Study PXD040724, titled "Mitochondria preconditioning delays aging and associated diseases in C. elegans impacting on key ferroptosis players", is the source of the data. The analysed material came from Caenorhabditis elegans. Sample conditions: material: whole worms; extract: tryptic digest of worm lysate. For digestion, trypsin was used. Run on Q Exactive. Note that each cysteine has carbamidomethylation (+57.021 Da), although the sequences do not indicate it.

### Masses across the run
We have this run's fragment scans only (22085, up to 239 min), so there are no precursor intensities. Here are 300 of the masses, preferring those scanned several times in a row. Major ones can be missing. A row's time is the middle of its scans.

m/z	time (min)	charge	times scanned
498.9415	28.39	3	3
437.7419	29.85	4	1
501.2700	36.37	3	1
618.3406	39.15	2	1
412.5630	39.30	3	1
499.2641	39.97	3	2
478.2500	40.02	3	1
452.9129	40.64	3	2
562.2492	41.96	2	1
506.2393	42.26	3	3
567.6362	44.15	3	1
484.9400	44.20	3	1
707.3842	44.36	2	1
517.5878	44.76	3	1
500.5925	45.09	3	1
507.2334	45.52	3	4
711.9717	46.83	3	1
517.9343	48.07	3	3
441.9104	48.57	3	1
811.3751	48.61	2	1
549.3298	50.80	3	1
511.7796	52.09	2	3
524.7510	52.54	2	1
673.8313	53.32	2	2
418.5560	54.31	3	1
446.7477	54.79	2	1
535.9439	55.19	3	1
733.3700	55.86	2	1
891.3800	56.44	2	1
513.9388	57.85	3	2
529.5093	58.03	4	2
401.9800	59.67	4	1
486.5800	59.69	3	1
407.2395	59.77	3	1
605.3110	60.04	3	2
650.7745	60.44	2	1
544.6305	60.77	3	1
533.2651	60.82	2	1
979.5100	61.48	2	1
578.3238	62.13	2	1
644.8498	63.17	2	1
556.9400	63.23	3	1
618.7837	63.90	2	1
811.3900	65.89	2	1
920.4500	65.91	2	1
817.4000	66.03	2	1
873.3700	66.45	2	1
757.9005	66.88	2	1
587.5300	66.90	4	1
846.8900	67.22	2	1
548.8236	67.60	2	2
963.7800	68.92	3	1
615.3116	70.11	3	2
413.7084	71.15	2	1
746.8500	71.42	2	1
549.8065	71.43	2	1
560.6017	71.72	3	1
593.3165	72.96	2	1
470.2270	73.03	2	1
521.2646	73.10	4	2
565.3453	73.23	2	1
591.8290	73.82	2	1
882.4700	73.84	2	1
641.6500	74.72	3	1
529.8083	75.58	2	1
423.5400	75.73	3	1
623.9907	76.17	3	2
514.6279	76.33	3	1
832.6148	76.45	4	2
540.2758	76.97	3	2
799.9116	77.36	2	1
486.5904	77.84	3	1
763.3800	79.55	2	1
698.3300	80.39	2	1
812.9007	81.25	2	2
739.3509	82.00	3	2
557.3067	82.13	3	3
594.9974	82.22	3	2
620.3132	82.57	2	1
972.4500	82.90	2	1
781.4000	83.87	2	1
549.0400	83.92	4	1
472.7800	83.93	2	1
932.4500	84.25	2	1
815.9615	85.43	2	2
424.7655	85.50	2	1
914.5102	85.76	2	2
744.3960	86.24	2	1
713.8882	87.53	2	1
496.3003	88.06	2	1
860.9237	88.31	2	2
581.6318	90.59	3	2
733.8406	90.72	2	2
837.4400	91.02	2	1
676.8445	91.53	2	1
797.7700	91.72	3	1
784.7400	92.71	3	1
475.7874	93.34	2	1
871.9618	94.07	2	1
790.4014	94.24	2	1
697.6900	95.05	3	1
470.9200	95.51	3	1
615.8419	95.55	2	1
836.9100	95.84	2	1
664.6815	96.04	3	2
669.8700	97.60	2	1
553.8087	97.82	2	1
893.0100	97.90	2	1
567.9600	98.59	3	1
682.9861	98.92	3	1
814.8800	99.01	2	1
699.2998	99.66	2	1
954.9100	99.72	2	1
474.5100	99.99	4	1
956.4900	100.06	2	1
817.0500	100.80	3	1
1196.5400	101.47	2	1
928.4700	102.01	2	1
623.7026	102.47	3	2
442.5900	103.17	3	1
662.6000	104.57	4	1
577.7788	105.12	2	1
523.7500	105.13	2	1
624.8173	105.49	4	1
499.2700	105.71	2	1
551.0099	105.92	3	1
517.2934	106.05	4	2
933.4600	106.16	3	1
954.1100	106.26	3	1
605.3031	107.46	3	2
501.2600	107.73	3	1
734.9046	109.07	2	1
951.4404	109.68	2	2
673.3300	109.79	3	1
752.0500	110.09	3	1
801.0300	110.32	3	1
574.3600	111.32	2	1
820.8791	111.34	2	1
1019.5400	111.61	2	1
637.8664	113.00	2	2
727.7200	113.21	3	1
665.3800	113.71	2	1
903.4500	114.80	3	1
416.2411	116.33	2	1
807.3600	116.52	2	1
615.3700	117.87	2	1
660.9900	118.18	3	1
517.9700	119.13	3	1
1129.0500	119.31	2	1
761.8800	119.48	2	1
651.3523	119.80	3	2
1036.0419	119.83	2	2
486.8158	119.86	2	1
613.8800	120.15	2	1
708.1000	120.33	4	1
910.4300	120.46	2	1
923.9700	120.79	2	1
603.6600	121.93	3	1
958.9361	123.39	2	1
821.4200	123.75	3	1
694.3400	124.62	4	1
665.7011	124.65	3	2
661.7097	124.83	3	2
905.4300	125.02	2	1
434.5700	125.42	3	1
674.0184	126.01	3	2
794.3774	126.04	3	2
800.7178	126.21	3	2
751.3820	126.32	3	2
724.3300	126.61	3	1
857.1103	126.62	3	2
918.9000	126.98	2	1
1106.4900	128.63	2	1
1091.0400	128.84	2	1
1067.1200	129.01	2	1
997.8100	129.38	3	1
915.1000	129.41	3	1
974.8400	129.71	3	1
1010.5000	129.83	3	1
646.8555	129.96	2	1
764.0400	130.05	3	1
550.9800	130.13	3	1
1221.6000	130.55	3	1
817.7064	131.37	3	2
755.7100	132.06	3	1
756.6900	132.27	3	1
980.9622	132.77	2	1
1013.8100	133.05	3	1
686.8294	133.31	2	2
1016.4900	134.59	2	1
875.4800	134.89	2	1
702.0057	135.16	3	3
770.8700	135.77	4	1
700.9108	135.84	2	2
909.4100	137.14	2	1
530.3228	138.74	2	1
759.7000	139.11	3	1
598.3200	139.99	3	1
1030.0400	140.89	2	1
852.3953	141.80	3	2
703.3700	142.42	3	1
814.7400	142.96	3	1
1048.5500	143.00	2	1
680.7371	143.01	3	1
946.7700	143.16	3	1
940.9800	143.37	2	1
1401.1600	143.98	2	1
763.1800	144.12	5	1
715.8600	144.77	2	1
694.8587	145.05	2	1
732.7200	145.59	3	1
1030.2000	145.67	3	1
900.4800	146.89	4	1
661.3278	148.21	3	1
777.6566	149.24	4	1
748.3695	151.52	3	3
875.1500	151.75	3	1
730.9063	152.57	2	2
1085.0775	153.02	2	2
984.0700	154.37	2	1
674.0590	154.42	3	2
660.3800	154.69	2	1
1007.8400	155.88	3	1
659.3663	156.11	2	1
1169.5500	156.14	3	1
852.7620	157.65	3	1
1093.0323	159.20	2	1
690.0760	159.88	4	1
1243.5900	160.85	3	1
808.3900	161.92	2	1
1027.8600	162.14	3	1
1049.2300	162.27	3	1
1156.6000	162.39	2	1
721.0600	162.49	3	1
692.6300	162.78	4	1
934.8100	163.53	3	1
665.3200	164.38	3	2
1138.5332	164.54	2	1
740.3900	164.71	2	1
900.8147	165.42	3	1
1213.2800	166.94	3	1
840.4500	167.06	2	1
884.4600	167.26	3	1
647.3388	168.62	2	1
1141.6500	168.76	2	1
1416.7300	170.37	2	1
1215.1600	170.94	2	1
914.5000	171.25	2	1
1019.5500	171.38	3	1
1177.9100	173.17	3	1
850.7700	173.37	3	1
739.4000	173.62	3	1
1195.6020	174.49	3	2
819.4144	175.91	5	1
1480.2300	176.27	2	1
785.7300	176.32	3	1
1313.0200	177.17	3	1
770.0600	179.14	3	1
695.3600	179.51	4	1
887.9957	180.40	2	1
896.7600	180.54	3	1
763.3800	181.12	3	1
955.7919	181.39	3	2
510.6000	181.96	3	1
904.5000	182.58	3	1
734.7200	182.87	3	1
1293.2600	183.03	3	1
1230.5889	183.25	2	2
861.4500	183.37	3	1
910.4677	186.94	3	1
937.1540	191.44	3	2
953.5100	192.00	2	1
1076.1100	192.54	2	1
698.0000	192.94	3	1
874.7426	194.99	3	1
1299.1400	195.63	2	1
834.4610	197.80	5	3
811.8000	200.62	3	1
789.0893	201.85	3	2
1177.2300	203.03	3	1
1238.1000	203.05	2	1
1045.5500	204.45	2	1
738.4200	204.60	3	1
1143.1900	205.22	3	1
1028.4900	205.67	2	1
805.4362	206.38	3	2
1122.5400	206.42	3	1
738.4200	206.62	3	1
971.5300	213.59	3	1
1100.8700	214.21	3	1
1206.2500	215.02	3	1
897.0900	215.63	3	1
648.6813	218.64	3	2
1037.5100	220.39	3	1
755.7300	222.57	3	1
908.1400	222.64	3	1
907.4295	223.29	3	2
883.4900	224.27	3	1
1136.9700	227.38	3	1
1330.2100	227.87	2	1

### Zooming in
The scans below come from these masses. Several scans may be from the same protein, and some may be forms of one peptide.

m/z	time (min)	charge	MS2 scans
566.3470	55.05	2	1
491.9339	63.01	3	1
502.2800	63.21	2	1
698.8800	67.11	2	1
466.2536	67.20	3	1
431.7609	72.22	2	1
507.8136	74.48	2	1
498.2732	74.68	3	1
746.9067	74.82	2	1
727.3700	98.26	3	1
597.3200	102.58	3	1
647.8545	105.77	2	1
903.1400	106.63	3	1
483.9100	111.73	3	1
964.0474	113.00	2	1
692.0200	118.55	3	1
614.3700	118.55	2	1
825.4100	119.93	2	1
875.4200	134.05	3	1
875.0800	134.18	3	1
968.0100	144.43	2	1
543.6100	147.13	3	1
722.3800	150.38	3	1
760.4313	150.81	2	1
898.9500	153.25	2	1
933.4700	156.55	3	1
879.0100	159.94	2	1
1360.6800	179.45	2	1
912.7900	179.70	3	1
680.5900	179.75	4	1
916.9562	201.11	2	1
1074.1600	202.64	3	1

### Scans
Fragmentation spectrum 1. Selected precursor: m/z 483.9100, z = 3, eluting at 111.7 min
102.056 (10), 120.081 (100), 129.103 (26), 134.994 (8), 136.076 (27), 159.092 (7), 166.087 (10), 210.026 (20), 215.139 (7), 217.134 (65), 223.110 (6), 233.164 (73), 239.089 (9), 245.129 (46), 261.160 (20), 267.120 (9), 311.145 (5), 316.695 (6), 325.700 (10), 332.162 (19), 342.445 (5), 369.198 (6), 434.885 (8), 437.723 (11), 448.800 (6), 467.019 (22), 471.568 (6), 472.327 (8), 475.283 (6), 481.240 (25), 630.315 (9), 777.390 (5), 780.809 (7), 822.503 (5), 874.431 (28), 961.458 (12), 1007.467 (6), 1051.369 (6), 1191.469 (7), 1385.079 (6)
Annotated peaks: {"Imm-F": 120.081, "a2": 217.134, "b2": 245.129, "int(PFS)": 332.162, "y3": 369.198, "y11^3": 434.885, "y7^2": 437.723, "y8^2": 481.240, "y5": 630.315, "y6": 777.390, "y7": 874.431, "y8": 961.458}
What it could be: {"FPPFSPFFNHGR": "99%"}

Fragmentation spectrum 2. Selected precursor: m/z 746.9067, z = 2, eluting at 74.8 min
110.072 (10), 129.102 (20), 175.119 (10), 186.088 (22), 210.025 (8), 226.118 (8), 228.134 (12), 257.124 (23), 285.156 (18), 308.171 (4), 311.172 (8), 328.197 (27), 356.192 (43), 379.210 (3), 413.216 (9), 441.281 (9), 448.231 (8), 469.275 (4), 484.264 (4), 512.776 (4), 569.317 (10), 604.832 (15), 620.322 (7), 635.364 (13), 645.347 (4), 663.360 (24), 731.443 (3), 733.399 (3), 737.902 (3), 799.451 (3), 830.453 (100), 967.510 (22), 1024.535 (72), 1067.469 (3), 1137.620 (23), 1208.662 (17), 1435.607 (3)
Annotated peaks: {"Imm-H": 110.072, "y1": 175.119, "b3": 186.088, "int(GAV)": 228.134, "b4": 285.156, "int(IGH)": 308.171, "y3-NH3": 328.197, "b5": 356.192, "int(AIGH)": 379.210, "a6": 441.281, "b6": 469.275, "y9^2": 484.264, "y10^2": 512.776, "y11^2": 569.317, "y12^2": 604.832, "y6": 620.322, "a8": 635.364, "b8-H2O": 645.347, "b8": 663.360, "y7": 733.399, "precursor-H2O^2": 737.902, "y8": 830.453, "y9": 967.510, "y10": 1024.535, "y11": 1137.620, "y12": 1208.662}
What it could be: {"GGAVAIGHPLGMSGLR": "99%"}

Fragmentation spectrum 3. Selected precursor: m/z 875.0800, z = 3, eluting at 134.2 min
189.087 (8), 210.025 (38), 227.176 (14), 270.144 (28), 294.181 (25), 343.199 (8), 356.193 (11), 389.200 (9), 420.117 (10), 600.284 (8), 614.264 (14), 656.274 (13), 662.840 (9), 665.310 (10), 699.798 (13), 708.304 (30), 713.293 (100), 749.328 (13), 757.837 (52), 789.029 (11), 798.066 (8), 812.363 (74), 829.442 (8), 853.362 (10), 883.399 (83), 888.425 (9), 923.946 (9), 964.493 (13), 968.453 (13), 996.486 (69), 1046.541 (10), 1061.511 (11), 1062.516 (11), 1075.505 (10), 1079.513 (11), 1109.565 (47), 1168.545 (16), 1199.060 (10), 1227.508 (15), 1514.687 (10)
Annotated peaks: {"b2": 189.087, "int(LL)": 227.176, "b3-H2O": 270.144, "y2": 294.181, "b4": 389.200, "int(GSCD)": 420.117, "y5": 656.274, "b12-NH3^2": 699.798, "b12^2": 708.304, "y6": 713.293, "b13-NH3^2": 749.328, "b13^2": 757.837, "y7": 812.363, "y8": 883.399, "y16^2": 923.946, "y9": 996.486, "y10": 1109.565, "y20^2": 1168.545, "b13": 1514.687}
What it could be: {"STVTCLDWHSNNVLLAVGSCDFK": "99%"}

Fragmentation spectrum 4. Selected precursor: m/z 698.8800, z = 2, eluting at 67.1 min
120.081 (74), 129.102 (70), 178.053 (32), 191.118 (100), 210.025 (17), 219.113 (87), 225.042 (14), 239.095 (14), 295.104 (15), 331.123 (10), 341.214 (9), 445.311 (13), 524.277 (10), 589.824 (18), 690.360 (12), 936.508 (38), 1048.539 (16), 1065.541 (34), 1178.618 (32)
Annotated peaks: {"Imm-F": 120.081, "y1-H2O": 129.102, "a2": 191.118, "b2": 219.113, "y4": 445.311, "y9-H2O^2": 524.277, "y10^2": 589.824, "precursor-NH3^2": 690.360, "y8": 936.508, "y9-NH3": 1048.539, "y9": 1065.541, "y10": 1178.618}
What it could be: {"AFIENDYVGIKK": "90%"}

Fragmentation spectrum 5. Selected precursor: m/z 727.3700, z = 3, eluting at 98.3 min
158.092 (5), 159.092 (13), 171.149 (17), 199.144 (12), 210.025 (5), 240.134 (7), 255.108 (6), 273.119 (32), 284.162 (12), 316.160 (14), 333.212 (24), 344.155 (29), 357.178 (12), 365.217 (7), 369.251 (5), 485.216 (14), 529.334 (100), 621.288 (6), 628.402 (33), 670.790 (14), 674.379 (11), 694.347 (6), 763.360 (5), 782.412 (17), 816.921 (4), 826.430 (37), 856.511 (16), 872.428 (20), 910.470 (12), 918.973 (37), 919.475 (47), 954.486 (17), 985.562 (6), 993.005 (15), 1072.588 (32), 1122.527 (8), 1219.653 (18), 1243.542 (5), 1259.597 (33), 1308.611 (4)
Annotated peaks: {"Imm-W": 159.092, "int(VV-CO)": 171.149, "int(VV)": 199.144, "b3-H2O": 255.108, "b3": 273.119, "int(PVS)": 284.162, "a4": 316.160, "y3": 333.212, "b4": 344.155, "y5": 529.334, "y6": 628.402, "y12^2": 674.379, "y14^2": 782.412, "y15-H2O^2": 816.921, "y8": 856.511, "y16^2": 918.973, "y16^2 isotope": 919.475, "y17^2": 954.486, "y9": 985.562, "y10": 1072.588, "y11": 1219.653}
What it could be: {"ASNAWSSEKFSEEVVPVSVK": "99%"}

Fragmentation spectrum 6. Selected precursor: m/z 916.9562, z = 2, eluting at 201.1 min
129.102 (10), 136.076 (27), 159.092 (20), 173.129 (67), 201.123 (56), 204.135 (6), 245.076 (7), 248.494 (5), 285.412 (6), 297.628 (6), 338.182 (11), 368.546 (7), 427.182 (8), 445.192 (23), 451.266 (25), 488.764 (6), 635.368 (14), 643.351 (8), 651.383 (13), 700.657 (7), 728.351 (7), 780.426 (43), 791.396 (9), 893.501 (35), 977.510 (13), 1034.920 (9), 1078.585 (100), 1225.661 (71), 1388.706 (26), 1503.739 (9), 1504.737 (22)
Annotated peaks: {"Imm-Y": 136.076, "a2": 173.129, "b2": 201.123, "int(ED)": 245.076, "y2": 338.182, "b4-H2O": 427.182, "b4": 445.192, "y3": 451.266, "y5": 651.383, "y6": 780.426, "y7": 893.501, "y9": 1078.585, "y10": 1225.661, "y11": 1388.706, "y12": 1503.739}
What it could be: {"SIEDYFGQIESLLYR": "99%"}

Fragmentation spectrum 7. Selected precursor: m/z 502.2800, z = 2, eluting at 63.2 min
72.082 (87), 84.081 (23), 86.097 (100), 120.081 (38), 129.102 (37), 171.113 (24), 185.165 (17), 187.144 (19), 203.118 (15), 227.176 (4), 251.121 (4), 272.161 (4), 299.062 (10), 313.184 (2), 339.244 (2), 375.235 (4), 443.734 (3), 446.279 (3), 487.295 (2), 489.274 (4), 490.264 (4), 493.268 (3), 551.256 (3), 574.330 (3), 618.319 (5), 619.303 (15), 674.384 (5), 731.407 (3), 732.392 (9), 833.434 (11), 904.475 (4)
Annotated peaks: {"Imm-V": 72.082, "Imm-L/I": 86.097, "b2": 171.113, "b3": 272.161, "y3": 375.235, "y8-H2O^2": 443.734, "y4": 490.264, "precursor-H2O^2": 493.268, "y5": 619.303, "y6": 732.392, "y7": 833.434, "y8": 904.475}
What it could be: {"VATLEDLSR": "90%"}

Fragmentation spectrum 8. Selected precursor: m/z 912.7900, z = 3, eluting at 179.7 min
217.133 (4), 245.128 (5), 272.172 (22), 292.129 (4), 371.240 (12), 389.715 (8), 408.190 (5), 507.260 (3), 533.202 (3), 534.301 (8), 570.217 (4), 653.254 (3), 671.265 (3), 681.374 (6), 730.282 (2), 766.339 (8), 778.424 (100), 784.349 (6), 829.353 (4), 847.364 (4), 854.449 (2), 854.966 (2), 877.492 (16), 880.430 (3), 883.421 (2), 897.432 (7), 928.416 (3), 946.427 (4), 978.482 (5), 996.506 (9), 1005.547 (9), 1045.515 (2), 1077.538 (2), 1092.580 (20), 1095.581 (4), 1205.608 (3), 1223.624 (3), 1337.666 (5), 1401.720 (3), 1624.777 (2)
Annotated peaks: {"int(PF-CO)": 217.133, "int(PF)": 245.128, "y2": 272.172, "b3": 292.129, "y3": 371.240, "y6^2": 389.715, "int(PFY)": 408.190, "int(VPFY)": 507.260, "y4": 534.301, "b5": 570.217, "b6-H2O": 653.254, "b6": 671.265, "y5": 681.374, "b7-H2O": 766.339, "y6": 778.424, "b7": 784.349, "y7": 877.492, "b8": 897.432, "b9-H2O": 978.482, "b9": 996.506, "y8": 1005.547, "y9": 1092.580, "b10": 1095.581}
What it could be: {"AGYYDTILVVGTENM(+15.99)SQVPFYVPR isolated at M+1": "95%"}

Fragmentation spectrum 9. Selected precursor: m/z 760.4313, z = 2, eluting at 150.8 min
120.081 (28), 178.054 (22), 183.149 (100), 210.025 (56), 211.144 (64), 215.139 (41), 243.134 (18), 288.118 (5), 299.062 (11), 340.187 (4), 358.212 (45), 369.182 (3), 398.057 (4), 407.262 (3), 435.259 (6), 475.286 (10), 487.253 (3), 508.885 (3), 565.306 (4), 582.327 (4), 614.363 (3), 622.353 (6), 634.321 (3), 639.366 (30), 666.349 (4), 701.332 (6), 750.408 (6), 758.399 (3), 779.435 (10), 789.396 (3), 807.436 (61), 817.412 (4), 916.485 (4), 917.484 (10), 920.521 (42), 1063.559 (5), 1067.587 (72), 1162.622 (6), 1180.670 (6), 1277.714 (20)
Annotated peaks: {"Imm-F": 120.081, "int(IP-CO)": 183.149, "int(IP)": 211.144, "a2": 215.139, "b2": 243.134, "b3": 340.187, "int(PIF)": 358.212, "b4-H2O": 435.259, "y4": 475.286, "b5-H2O": 582.327, "y5": 622.353, "y11^2": 639.366, "y6": 750.408, "y7": 807.436, "y8": 920.521, "y9": 1067.587, "y10": 1180.670, "y11": 1277.714}
What it could be: {"EIPIFIGQFSQLK": "99%"}

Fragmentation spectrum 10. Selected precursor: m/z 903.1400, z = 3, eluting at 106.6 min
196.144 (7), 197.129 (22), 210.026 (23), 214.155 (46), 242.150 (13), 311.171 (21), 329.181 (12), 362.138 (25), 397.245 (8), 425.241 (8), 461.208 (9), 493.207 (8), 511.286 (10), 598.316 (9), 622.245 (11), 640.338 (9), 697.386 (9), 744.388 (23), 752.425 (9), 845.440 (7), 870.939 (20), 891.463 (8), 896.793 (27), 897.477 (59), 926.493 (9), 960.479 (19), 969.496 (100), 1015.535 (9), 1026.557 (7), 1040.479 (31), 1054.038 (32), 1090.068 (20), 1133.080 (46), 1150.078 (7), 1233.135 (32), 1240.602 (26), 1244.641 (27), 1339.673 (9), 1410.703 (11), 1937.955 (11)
Annotated peaks: {"int(PV)": 197.129, "a2": 214.155, "b2": 242.150, "b3-H2O": 311.171, "b3": 329.181, "b4-NH3": 425.241, "b5-H2O": 511.286, "int(PVTTQA)": 598.316, "b7-NH3": 640.338, "b8-H2O": 752.425, "y16^2": 870.939, "precursor-H2O^3": 896.793, "y18-NH3^2": 960.479, "y9": 1040.479, "y20^2": 1054.038, "y22^2": 1133.080, "y24^2": 1233.135, "y11": 1240.602, "y12": 1339.673, "y13": 1410.703}
What it could be: {"QISLSAGLPVTTQAVTVNKVCSSSMK isolated at M+1": "90%"}

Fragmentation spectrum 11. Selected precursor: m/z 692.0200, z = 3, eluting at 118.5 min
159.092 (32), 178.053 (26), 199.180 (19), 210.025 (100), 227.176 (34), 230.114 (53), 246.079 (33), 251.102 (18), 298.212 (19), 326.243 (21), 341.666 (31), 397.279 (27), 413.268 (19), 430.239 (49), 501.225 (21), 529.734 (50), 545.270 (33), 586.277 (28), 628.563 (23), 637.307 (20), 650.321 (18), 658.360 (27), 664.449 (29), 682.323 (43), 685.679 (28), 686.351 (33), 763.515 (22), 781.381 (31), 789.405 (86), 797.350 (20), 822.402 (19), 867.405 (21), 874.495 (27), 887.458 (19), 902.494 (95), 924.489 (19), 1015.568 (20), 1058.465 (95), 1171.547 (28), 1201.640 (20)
Annotated peaks: {"int(LI-CO)": 199.180, "int(LI)": 227.176, "y6^2": 341.666, "y4": 430.239, "y9^2": 501.225, "y10^2": 529.734, "y5": 545.270, "y11^2": 586.277, "b6": 658.360, "y6": 682.323, "precursor-H2O^3": 685.679, "b7": 789.405, "y7": 797.350, "b15^2": 822.402, "a8": 874.495, "b8": 902.494, "b9": 1015.568, "y10": 1058.465, "y11": 1171.547}
What it could be: {"RPFGISMLIGGFDHDGTPR isolated at M+1": "90%"}

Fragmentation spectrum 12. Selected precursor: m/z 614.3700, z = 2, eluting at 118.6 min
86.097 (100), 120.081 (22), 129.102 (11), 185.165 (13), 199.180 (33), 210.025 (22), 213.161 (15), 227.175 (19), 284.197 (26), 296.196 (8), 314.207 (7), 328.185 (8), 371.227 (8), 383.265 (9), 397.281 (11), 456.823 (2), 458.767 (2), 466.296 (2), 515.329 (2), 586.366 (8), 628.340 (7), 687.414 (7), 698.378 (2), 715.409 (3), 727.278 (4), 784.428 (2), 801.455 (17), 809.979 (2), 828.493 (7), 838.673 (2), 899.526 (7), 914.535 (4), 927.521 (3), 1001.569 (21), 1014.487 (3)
Annotated peaks: {"Imm-L/I": 86.097, "a2": 199.180, "b2": 227.175, "b3-H2O": 296.196, "b3": 314.207, "y4": 515.329, "y5": 586.366, "y6": 687.414, "y7-NH3": 784.428, "y7": 801.455, "y8": 914.535, "y9": 1001.569}
What it could be: {"LLSLNTANLLR": "90%"}

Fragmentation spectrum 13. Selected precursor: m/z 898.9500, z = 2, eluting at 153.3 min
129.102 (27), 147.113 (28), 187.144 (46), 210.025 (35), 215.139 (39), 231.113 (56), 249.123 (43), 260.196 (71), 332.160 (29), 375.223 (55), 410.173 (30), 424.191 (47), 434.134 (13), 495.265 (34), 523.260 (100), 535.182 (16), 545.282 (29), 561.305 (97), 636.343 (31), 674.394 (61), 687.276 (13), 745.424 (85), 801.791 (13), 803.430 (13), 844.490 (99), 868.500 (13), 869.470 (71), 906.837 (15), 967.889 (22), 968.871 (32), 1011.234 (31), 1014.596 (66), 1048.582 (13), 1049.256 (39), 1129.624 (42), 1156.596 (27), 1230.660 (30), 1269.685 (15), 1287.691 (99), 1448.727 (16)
Annotated peaks: {"y1-H2O": 129.102, "y1": 147.113, "b2-H2O": 231.113, "b2": 249.123, "y2": 260.196, "b3-H2O": 332.160, "y3": 375.223, "int(CGTD)": 434.134, "y4": 561.305, "y6": 745.424, "y7": 844.490, "y9": 1014.596, "y10": 1129.624, "y11": 1230.660, "y12-H2O": 1269.685, "y12": 1287.691}
What it could be: {"FTTCGTDGIVALWDLK": "99%"}

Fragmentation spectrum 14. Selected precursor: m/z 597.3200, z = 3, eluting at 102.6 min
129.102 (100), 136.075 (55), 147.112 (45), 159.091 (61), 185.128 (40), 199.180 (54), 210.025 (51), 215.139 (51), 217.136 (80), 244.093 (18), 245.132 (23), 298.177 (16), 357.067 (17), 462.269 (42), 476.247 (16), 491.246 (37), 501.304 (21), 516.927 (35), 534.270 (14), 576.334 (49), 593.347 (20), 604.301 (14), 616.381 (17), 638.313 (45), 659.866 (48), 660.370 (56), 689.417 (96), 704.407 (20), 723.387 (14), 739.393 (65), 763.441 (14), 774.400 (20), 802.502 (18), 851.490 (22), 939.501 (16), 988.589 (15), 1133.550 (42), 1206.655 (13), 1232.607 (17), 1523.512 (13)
Annotated peaks: {"y1-H2O": 129.102, "Imm-Y": 136.075, "y1": 147.112, "Imm-W": 159.091, "y5": 576.334, "y6": 689.417, "y7": 802.502, "y8": 988.589}
What it could be: {"NPTPGAYTWILVDSKK": "90%"}

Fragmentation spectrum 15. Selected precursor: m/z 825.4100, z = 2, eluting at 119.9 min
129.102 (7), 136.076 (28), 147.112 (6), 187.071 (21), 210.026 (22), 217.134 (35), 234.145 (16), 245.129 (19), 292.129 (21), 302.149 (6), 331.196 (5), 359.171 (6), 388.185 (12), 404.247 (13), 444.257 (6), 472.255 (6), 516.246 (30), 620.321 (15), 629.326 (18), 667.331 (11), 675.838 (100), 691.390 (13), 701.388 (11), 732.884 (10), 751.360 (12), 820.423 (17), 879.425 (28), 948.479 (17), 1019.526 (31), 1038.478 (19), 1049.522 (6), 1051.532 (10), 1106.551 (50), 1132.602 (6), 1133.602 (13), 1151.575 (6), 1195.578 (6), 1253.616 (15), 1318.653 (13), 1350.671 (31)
Annotated peaks: {"y1-H2O": 129.102, "y1": 147.112, "b2": 187.071, "int(PF-CO)": 217.134, "y2": 234.145, "int(PF)": 245.129, "int(PFG)": 302.149, "int(PFGG)": 359.171, "y4": 404.247, "int(PFGGI)": 472.255, "y6": 620.321, "y13-NH3^2": 667.331, "y13^2": 675.838, "y7": 751.360, "y8": 879.425, "y10": 1049.522, "y11": 1106.551, "y12": 1253.616, "y13": 1350.671}
What it could be: {"GEIPFGGIQMTDGISK": "99%"}

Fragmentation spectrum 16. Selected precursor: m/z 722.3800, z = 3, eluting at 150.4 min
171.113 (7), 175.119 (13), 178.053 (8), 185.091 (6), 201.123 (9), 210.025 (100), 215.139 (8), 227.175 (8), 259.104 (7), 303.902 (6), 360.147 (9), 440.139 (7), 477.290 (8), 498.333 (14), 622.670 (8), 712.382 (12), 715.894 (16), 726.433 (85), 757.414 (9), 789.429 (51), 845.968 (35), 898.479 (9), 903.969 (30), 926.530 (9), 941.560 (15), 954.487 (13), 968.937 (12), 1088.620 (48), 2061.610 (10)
Annotated peaks: {"y1": 175.119, "int(II)": 227.175, "b3": 259.104, "b4": 360.147, "y4": 498.333, "y12^2": 715.894, "y6": 726.433, "y13^2": 789.429, "y14^2": 845.968, "y8": 941.560, "y9": 1088.620}
What it could be: {"SGNTDLFNDIFSKPMPIIR": "90%"}

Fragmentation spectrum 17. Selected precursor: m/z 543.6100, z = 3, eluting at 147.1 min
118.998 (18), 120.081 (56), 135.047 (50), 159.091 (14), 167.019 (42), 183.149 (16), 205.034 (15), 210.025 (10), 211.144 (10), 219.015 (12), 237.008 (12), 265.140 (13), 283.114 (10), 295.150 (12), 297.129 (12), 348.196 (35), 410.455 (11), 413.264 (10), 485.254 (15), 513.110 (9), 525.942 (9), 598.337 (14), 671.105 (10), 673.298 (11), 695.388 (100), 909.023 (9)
Annotated peaks: {"Imm-F": 120.081, "Imm-W": 159.091, "int(LP-CO)": 183.149, "int(LP)": 211.144, "y5^2": 348.196, "y3": 485.254, "y4": 598.337, "b5": 673.298, "y5": 695.388}
What it could be: {"KDENWFLPIFYR isolated at M+1": "65%", "KDEN(+0.98)WFLPIFYR": "10%"}

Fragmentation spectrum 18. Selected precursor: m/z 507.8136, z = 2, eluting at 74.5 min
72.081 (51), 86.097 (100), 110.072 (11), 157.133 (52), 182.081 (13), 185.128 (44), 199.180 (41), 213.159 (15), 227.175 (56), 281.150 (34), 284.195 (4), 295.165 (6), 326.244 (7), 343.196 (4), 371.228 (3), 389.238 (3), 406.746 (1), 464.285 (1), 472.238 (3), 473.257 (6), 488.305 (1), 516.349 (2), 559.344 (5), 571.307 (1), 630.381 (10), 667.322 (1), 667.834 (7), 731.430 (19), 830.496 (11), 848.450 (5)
Annotated peaks: {"Imm-V": 72.081, "Imm-L/I": 86.097, "a2": 157.133, "b2": 185.128, "int(LV)": 213.159, "b3": 284.195, "int(VTAA)": 343.196, "y3-H2O": 371.228, "y3": 389.238, "y8-H2O^2": 406.746, "y4": 488.305, "y5": 559.344, "y6": 630.381, "y7": 731.430, "y8": 830.496}
What it could be: {"ALVTAAVEIK": "99%"}

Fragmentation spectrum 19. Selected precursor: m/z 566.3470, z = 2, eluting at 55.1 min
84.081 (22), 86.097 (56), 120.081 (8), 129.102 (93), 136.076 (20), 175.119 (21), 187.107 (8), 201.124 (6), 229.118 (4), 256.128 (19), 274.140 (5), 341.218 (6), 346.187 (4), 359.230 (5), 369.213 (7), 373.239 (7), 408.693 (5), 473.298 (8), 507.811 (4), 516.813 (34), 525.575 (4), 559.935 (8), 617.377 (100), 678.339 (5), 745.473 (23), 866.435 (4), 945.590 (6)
Annotated peaks: {"Imm-K-NH3": 84.081, "Imm-L/I": 86.097, "Imm-F": 120.081, "y1": 175.119, "b2": 187.107, "int(SL)": 201.124, "b3-H2O": 256.128, "b3": 274.140, "b4-H2O": 369.213, "y6^2": 373.239, "y8^2": 473.298, "y9-H2O^2": 507.811, "y9^2": 516.813, "y5": 617.377, "y6": 745.473, "y8": 945.590}
What it could be: {"VSSLKPVFVR": "99%"}

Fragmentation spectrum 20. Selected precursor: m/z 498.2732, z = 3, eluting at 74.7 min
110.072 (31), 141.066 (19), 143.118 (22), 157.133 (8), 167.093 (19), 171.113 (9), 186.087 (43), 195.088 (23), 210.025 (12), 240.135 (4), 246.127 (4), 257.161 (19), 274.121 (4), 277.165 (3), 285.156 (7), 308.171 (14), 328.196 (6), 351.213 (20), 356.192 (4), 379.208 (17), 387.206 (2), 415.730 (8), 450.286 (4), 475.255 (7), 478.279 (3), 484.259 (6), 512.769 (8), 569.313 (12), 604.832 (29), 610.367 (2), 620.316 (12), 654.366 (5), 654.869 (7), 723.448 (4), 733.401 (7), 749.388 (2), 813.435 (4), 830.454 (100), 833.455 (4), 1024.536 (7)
The same neutral mass as scan 2, at another charge and at about the same time. Shared peaks include that scan's y6, y7, y8, y9^2, y10, y10^2, y11^2 and y12^2.
Annotated peaks: {"Imm-H": 110.072, "int(AV-CO)": 143.118, "int(GH-CO)": 167.093, "int(AV)": 171.113, "b3": 186.087, "int(GH)": 195.088, "a4": 257.161, "b4": 285.156, "int(IGH)": 308.171, "y3-NH3": 328.196, "b5": 356.192, "int(AIGH)": 379.208, "y8^2": 415.730, "y9-H2O^2": 475.255, "y9^2": 484.259, "y10^2": 512.769, "y11^2": 569.313, "y12^2": 604.832, "y6": 620.316, "y13^2": 654.366, "y13^2 isotope": 654.869, "y7": 733.401, "y8-NH3": 813.435, "y8": 830.454, "y10": 1024.536}
What it could be: {"GGAVAIGHPLGMSGLR": "99%"}

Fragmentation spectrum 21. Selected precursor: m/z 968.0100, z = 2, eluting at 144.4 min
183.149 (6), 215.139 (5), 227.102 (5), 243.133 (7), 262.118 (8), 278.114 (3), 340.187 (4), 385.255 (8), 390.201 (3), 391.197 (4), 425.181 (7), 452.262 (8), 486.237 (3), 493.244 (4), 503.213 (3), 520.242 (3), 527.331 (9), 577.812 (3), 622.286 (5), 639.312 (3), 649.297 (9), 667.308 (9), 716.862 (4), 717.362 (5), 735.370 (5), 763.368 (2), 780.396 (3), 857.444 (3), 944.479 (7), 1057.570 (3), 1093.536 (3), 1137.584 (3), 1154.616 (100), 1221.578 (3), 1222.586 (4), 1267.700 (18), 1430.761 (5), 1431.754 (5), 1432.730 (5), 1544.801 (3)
Annotated peaks: nothing assigned
What it could be: not identified
Several fragments fit a peptide of similar m/z: ELFNYLPLSNTDAAPIR, 2+, precursor 967.50. Ions: b2 243.133, y3 385.255, b3 390.201, y5 527.331, b5 667.308, b6 780.396, y8 857.444, y9 944.479, y10 1057.570, y11 1154.616, y12 1267.700, y13 1430.761, y14 1544.801

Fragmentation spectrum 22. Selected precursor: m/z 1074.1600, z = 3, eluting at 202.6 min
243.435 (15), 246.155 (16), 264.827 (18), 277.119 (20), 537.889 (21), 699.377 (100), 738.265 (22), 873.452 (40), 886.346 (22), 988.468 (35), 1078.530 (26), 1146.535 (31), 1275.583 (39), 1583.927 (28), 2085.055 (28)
Annotated peaks: {"y2": 246.155, "int(FE)": 277.119, "y6": 699.377, "y8": 873.452, "y9": 988.468, "y11": 1146.535, "y12": 1275.583}
What it could be: {"MVSNWYAESFEDLLLFEASDSSPEQVAR": "60%"}

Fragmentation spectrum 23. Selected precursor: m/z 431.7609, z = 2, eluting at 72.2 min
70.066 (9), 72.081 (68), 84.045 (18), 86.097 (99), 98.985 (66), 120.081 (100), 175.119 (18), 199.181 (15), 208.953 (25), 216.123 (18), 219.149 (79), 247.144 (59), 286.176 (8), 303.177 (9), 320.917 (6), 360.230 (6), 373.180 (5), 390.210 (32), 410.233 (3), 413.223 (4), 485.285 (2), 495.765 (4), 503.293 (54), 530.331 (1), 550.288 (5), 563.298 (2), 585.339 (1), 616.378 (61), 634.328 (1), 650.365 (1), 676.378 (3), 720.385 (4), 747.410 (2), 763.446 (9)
Annotated peaks: {"Imm-V": 72.081, "Imm-L/I": 86.097, "Imm-F": 120.081, "y1": 175.119, "a2": 219.149, "b2": 247.144, "y3": 303.177, "b3": 360.230, "y4-NH3": 373.180, "y4": 390.210, "y5-H2O": 485.285, "y5": 503.293, "y6": 616.378, "y7": 763.446}
What it could be: {"VFILSGAR": "99%"}

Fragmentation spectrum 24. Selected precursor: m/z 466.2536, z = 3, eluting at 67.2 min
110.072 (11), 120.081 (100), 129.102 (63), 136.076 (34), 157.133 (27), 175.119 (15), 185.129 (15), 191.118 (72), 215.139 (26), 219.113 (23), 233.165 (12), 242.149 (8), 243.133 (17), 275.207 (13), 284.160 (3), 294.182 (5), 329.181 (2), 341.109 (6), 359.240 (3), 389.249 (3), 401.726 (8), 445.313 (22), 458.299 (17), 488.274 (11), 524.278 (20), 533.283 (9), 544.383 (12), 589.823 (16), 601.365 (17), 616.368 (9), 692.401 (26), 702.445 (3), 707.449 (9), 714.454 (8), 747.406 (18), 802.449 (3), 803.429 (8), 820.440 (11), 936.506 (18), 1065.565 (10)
The same neutral mass as scan 4, in a different charge state and at about the same time. Recurring here: scan 4's b2, y4, y8, y9 and y10^2.
Annotated peaks: {"Imm-F": 120.081, "y1-H2O": 129.102, "Imm-Y": 136.076, "a2": 191.118, "int(IE-CO)": 215.139, "b2": 219.113, "int(IE)": 243.133, "y2": 275.207, "y4": 445.313, "y9-H2O^2": 524.278, "y9^2": 533.283, "y5": 544.383, "y10^2": 589.823, "y6": 707.449, "y8": 936.506, "y9": 1065.565}
What it could be: {"AFIENDYVGIKK": "99%"}

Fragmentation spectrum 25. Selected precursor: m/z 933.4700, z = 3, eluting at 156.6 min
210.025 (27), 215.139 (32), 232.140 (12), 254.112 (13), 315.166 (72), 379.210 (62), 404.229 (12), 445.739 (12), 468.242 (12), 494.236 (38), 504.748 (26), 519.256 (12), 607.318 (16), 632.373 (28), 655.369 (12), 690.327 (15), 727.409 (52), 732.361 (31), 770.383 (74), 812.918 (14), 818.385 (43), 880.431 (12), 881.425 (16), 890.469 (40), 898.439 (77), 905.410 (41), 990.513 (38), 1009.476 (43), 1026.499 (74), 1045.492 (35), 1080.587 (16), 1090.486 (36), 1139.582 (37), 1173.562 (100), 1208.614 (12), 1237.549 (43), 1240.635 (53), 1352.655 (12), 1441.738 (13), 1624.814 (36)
Annotated peaks: {"int(LT)": 215.139, "y2": 232.140, "y3": 379.210, "y4": 494.236, "y8-H2O^2": 504.748, "y5": 607.318, "b6": 770.383, "y14^2": 812.918, "b7-H2O": 880.431, "y7-NH3": 881.425, "b7": 898.439, "y8-NH3": 1009.476, "y8": 1026.499, "b8": 1045.492, "y9": 1139.582, "b9": 1173.562, "y10": 1240.635, "y14": 1624.814}
What it could be: {"KLDYYSQFQPSSLTIQQYLDFGR isolated at M+1": "99%"}

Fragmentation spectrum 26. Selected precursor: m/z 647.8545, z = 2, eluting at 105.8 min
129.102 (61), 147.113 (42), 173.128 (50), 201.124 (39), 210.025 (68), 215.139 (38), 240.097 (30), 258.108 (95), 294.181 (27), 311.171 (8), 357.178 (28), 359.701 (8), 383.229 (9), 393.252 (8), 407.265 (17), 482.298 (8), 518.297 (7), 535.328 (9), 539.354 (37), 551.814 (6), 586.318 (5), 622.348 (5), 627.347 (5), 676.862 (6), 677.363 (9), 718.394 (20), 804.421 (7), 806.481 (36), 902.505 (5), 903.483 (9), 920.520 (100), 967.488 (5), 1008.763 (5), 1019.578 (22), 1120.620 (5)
Annotated peaks: {"y1-H2O": 129.102, "y1": 147.113, "int(TV-CO)": 173.128, "int(TV)": 201.124, "b3-H2O": 258.108, "y2": 294.181, "b4-H2O": 357.178, "y3": 407.265, "y4-NH3": 518.297, "y4": 535.328, "y10-H2O^2": 551.814, "y7": 806.481, "y8-H2O": 902.505, "y8-NH3": 903.483, "y8": 920.520, "y9": 1019.578, "y10": 1120.620}
What it could be: {"SSTVNSALQLFK": "99%"}

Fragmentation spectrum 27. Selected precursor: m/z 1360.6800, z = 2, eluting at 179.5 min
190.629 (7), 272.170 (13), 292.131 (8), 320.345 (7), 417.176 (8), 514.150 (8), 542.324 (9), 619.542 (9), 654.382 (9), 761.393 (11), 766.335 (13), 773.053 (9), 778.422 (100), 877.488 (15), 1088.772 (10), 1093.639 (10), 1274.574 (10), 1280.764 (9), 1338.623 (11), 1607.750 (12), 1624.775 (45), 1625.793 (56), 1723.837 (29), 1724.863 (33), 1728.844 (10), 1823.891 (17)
Annotated peaks: {"y2": 272.170, "b3": 292.131, "y6-NH3": 761.393, "b7-H2O": 766.335, "y6": 778.422, "y7": 877.488, "y14-NH3": 1607.750, "y14": 1624.775, "y15": 1723.837}
What it could be: {"AGYYDTILVVGTENMSQVPFYVPR isolated at M+1": "90%"}

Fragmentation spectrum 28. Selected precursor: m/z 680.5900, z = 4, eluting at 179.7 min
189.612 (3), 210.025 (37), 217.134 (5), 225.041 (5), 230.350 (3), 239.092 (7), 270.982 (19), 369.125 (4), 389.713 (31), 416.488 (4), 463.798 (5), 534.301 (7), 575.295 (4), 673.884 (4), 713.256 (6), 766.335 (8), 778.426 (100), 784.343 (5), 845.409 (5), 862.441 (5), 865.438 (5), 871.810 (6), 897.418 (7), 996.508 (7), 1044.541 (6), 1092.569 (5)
Annotated peaks: {"y6^2": 389.713, "y4": 534.301, "b7-H2O": 766.335, "y6": 778.426, "b7": 784.343, "y15^2": 862.441, "b8": 897.418, "b9": 996.508, "y9": 1092.569}
What it could be: {"AGYYDTILVVGTENMSQVPFYVPR": "90%"}

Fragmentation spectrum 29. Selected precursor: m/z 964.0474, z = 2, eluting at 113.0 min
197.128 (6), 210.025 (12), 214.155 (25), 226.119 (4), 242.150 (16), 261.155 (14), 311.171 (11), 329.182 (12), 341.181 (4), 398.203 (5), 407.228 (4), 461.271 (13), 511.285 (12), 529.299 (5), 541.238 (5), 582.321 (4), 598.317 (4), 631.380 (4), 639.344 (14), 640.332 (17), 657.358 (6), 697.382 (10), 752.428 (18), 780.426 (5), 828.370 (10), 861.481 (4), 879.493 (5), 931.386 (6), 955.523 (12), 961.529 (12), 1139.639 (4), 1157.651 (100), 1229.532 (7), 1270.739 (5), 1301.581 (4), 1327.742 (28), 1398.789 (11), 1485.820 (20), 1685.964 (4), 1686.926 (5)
Annotated peaks: {"int(PV)": 197.128, "a2": 214.155, "b2": 242.150, "y2": 261.155, "b3-H2O": 311.171, "b3": 329.182, "y4": 461.271, "b5-H2O": 511.285, "b5": 529.299, "b6-H2O": 582.321, "int(PVTTQA)": 598.317, "y6": 631.380, "b7-H2O": 639.344, "b7-NH3": 640.332, "b7": 657.358, "b8-H2O": 752.428, "precursor-NH3^2": 955.523, "y9": 961.529, "y11-H2O": 1139.639, "y11": 1157.651, "y12": 1270.739, "y13": 1327.742, "y14": 1398.789, "y15": 1485.820, "y17": 1685.964}
What it could be: {"QISLSAGLPVTTQAVTVNK": "99%"}

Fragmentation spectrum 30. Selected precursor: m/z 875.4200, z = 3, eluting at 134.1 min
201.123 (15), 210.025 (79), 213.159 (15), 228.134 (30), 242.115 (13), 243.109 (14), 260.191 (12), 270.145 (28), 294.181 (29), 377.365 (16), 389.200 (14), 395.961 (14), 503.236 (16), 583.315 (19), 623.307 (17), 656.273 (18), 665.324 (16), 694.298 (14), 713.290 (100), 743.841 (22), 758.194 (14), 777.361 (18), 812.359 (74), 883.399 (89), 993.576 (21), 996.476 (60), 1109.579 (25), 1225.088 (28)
Annotated peaks: {"int(TV)": 201.123, "int(VL)": 213.159, "int(AVG)": 228.134, "b3-H2O": 270.145, "y2": 294.181, "b4": 389.200, "y5": 656.273, "y6": 713.290, "y7": 812.359, "y8": 883.399, "y9": 996.476, "y10": 1109.579}
What it could be: {"STVTCLDWHSNNVLLAVGSCDFK isolated at M+1": "80%", "STVTCLDWHSNN(+0.98)VLLAVGSCDFK": "5%", "STVTCLDWHSN(+0.98)NVLLAVGSCDFK": "5%"}

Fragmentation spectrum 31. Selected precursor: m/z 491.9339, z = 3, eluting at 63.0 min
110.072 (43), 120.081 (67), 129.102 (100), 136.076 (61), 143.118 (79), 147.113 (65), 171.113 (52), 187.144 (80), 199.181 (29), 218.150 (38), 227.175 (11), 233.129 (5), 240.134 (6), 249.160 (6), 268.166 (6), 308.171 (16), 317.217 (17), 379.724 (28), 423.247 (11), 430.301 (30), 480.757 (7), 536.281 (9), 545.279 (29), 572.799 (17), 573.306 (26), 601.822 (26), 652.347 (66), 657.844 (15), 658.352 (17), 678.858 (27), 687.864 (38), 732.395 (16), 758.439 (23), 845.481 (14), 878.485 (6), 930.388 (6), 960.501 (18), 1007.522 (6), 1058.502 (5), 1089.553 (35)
Compared with scan 7, this peptide measures about 470.23 Da heavier. Shared peaks include scan 7's b2. Shifted by that mass: that scan's y3 to 845.481 (y7 here), y4 to 960.501 (y8 here), y5 to 1089.553 (y9 here).
Annotated peaks: {"y1-H2O": 129.102, "a2": 143.118, "y1": 147.113, "b2": 171.113, "y7^2": 423.247, "y8^2": 480.757, "y9-H2O^2": 536.281, "y9^2": 545.279, "y10^2": 601.822, "y11^2": 652.347, "y12-H2O^2": 678.858, "y12^2": 687.864, "y6": 732.395, "y7": 845.481, "y8": 960.501, "y9": 1089.553}
What it could be: {"VATLEDLSRENVK": "99%"}

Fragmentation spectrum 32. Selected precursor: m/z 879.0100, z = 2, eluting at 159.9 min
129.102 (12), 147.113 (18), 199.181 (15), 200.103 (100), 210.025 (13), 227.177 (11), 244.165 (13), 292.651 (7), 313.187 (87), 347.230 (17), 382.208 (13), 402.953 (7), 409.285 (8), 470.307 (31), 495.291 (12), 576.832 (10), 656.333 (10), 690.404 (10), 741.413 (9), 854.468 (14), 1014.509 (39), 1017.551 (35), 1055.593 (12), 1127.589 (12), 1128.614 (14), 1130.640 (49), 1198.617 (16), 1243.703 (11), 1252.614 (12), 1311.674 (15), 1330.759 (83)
Annotated peaks: {"y1-H2O": 129.102, "y1": 147.113, "int(LI-CO)": 199.181, "b2": 200.103, "int(LI)": 227.177, "b3": 313.187, "y3": 347.230, "b5-H2O": 495.291, "y6": 690.404, "y9": 1017.551, "y10": 1130.640, "y12": 1330.759}
What it could be: {"AQLISILNNVETISLK isolated at M+1": "99%"}

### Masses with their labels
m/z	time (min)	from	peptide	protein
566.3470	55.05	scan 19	VSSLKPVFVR	Acetyl-CoA C-acetyltransferase (Q22101)
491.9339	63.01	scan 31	VATLEDLSRENVK	ndua-2
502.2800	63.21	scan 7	VATLEDLSR	ndua-2
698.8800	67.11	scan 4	AFIENDYVGIKK	ndua-2
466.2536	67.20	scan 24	AFIENDYVGIKK	ndua-2
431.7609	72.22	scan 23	VFILSGAR	Acetyl-CoA C-acetyltransferase (Q22101)
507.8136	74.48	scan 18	ALVTAAVEIK	Acetyl-CoA C-acetyltransferase (Q22101)
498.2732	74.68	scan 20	GGAVAIGHPLGMSGLR	Acetyl-CoA C-acetyltransferase (Q22101)
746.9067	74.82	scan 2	GGAVAIGHPLGMSGLR	Acetyl-CoA C-acetyltransferase (Q22101)
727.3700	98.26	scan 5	ASNAWSSEKFSEEVVPVSVK	Acetyl-CoA C-acetyltransferase (Q22101)
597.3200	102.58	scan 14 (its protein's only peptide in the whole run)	NPTPGAYTWILVDSKK	y62h9a.3 (rests on one peptide)
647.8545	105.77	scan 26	SSTVNSALQLFK	arx-3
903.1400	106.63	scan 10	QISLSAGLPVTTQAVTVNKVCSSSMK isolated at M+1	Acetyl-CoA C-acetyltransferase (Q22101)
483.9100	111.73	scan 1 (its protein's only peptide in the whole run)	FPPFSPFFNHGR	hsp-17 (rests on one peptide)
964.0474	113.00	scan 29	QISLSAGLPVTTQAVTVNK	Acetyl-CoA C-acetyltransferase (Q22101)
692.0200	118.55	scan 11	RPFGISMLIGGFDHDGTPR isolated at M+1	pas-4
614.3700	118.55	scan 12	LLSLNTANLLR	Disease resistance R13L4/SHOC-2-like LRR domain-containing protein (Q23526)
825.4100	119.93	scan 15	GEIPFGGIQMTDGISK	Acetyl-CoA C-acetyltransferase (Q22101)
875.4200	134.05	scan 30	STVTCLDWHSNNVLLAVGSCDFK isolated at M+1 (uncertain)	arx-3
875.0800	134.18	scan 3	STVTCLDWHSNNVLLAVGSCDFK	arx-3
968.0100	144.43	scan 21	not assigned	-
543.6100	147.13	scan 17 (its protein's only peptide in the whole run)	KDENWFLPIFYR isolated at M+1 (uncertain)	C27F2.10, if the peptide is right (rests on one peptide)
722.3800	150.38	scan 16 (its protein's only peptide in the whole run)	SGNTDLFNDIFSKPMPIIR	mlt-3 (rests on one peptide)
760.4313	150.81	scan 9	EIPIFIGQFSQLK	Disease resistance R13L4/SHOC-2-like LRR domain-containing protein (Q23526)
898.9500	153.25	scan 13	FTTCGTDGIVALWDLK	arx-3
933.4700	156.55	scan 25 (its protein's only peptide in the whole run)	KLDYYSQFQPSSLTIQQYLDFGR isolated at M+1	pdhk-2 (rests on one peptide)
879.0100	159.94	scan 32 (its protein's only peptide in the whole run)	AQLISILNNVETISLK isolated at M+1	mlt-3 (rests on one peptide)
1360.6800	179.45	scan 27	AGYYDTILVVGTENMSQVPFYVPR isolated at M+1	Acetyl-CoA C-acetyltransferase (Q22101)
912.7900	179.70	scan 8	AGYYDTILVVGTENM(+15.99)SQVPFYVPR isolated at M+1	Acetyl-CoA C-acetyltransferase (Q22101)
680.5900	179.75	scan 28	AGYYDTILVVGTENMSQVPFYVPR	Acetyl-CoA C-acetyltransferase (Q22101)
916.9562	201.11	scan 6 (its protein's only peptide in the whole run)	SIEDYFGQIESLLYR	C27F2.10 (rests on one peptide)
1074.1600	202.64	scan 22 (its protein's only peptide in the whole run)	MVSNWYAESFEDLLLFEASDSSPEQVAR (uncertain)	pdhk-2, if the peptide is right (rests on one peptide)

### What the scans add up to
- Scans 2, 5, 8, 10, 15, 18, 19, 20, 23, 27, 28 and 29: 9 peptides of Acetyl-CoA C-acetyltransferase (CELE_T02G5.7, Q22101). These scans cover residues 6-13, 70-145, 186-205, 227-236 and 341-356 of its 390 residues.
- Scans 3, 13, 26 and 30: 3 peptides of Actin-related protein 2/3 complex subunit (arx-3, A0A3P6PCS5). These scans cover residues 149-171, 297-308 and 347-362 of its 375 residues.
- Scans 4, 7, 24 and 31: 3 peptides of NADH dehydrogenase [ubiquinone] 1 alpha subcomplex subunit 2 (ndua-2, Q9XWG2). These scans cover residues 29-40 and 70-82 of its 92 residues.
- Scans 9 and 12: 2 peptides of Disease resistance R13L4/SHOC-2-like LRR domain-containing protein (CELE_ZK546.2, Q23526). These scans cover residues 166-176 and 299-311 of its 485 residues.
- Scans 16 and 32: 2 peptides of SAM domain-containing protein (mlt-3, Q9U2L2). These scans cover residues 22-40 and 372-387 of its 392 residues.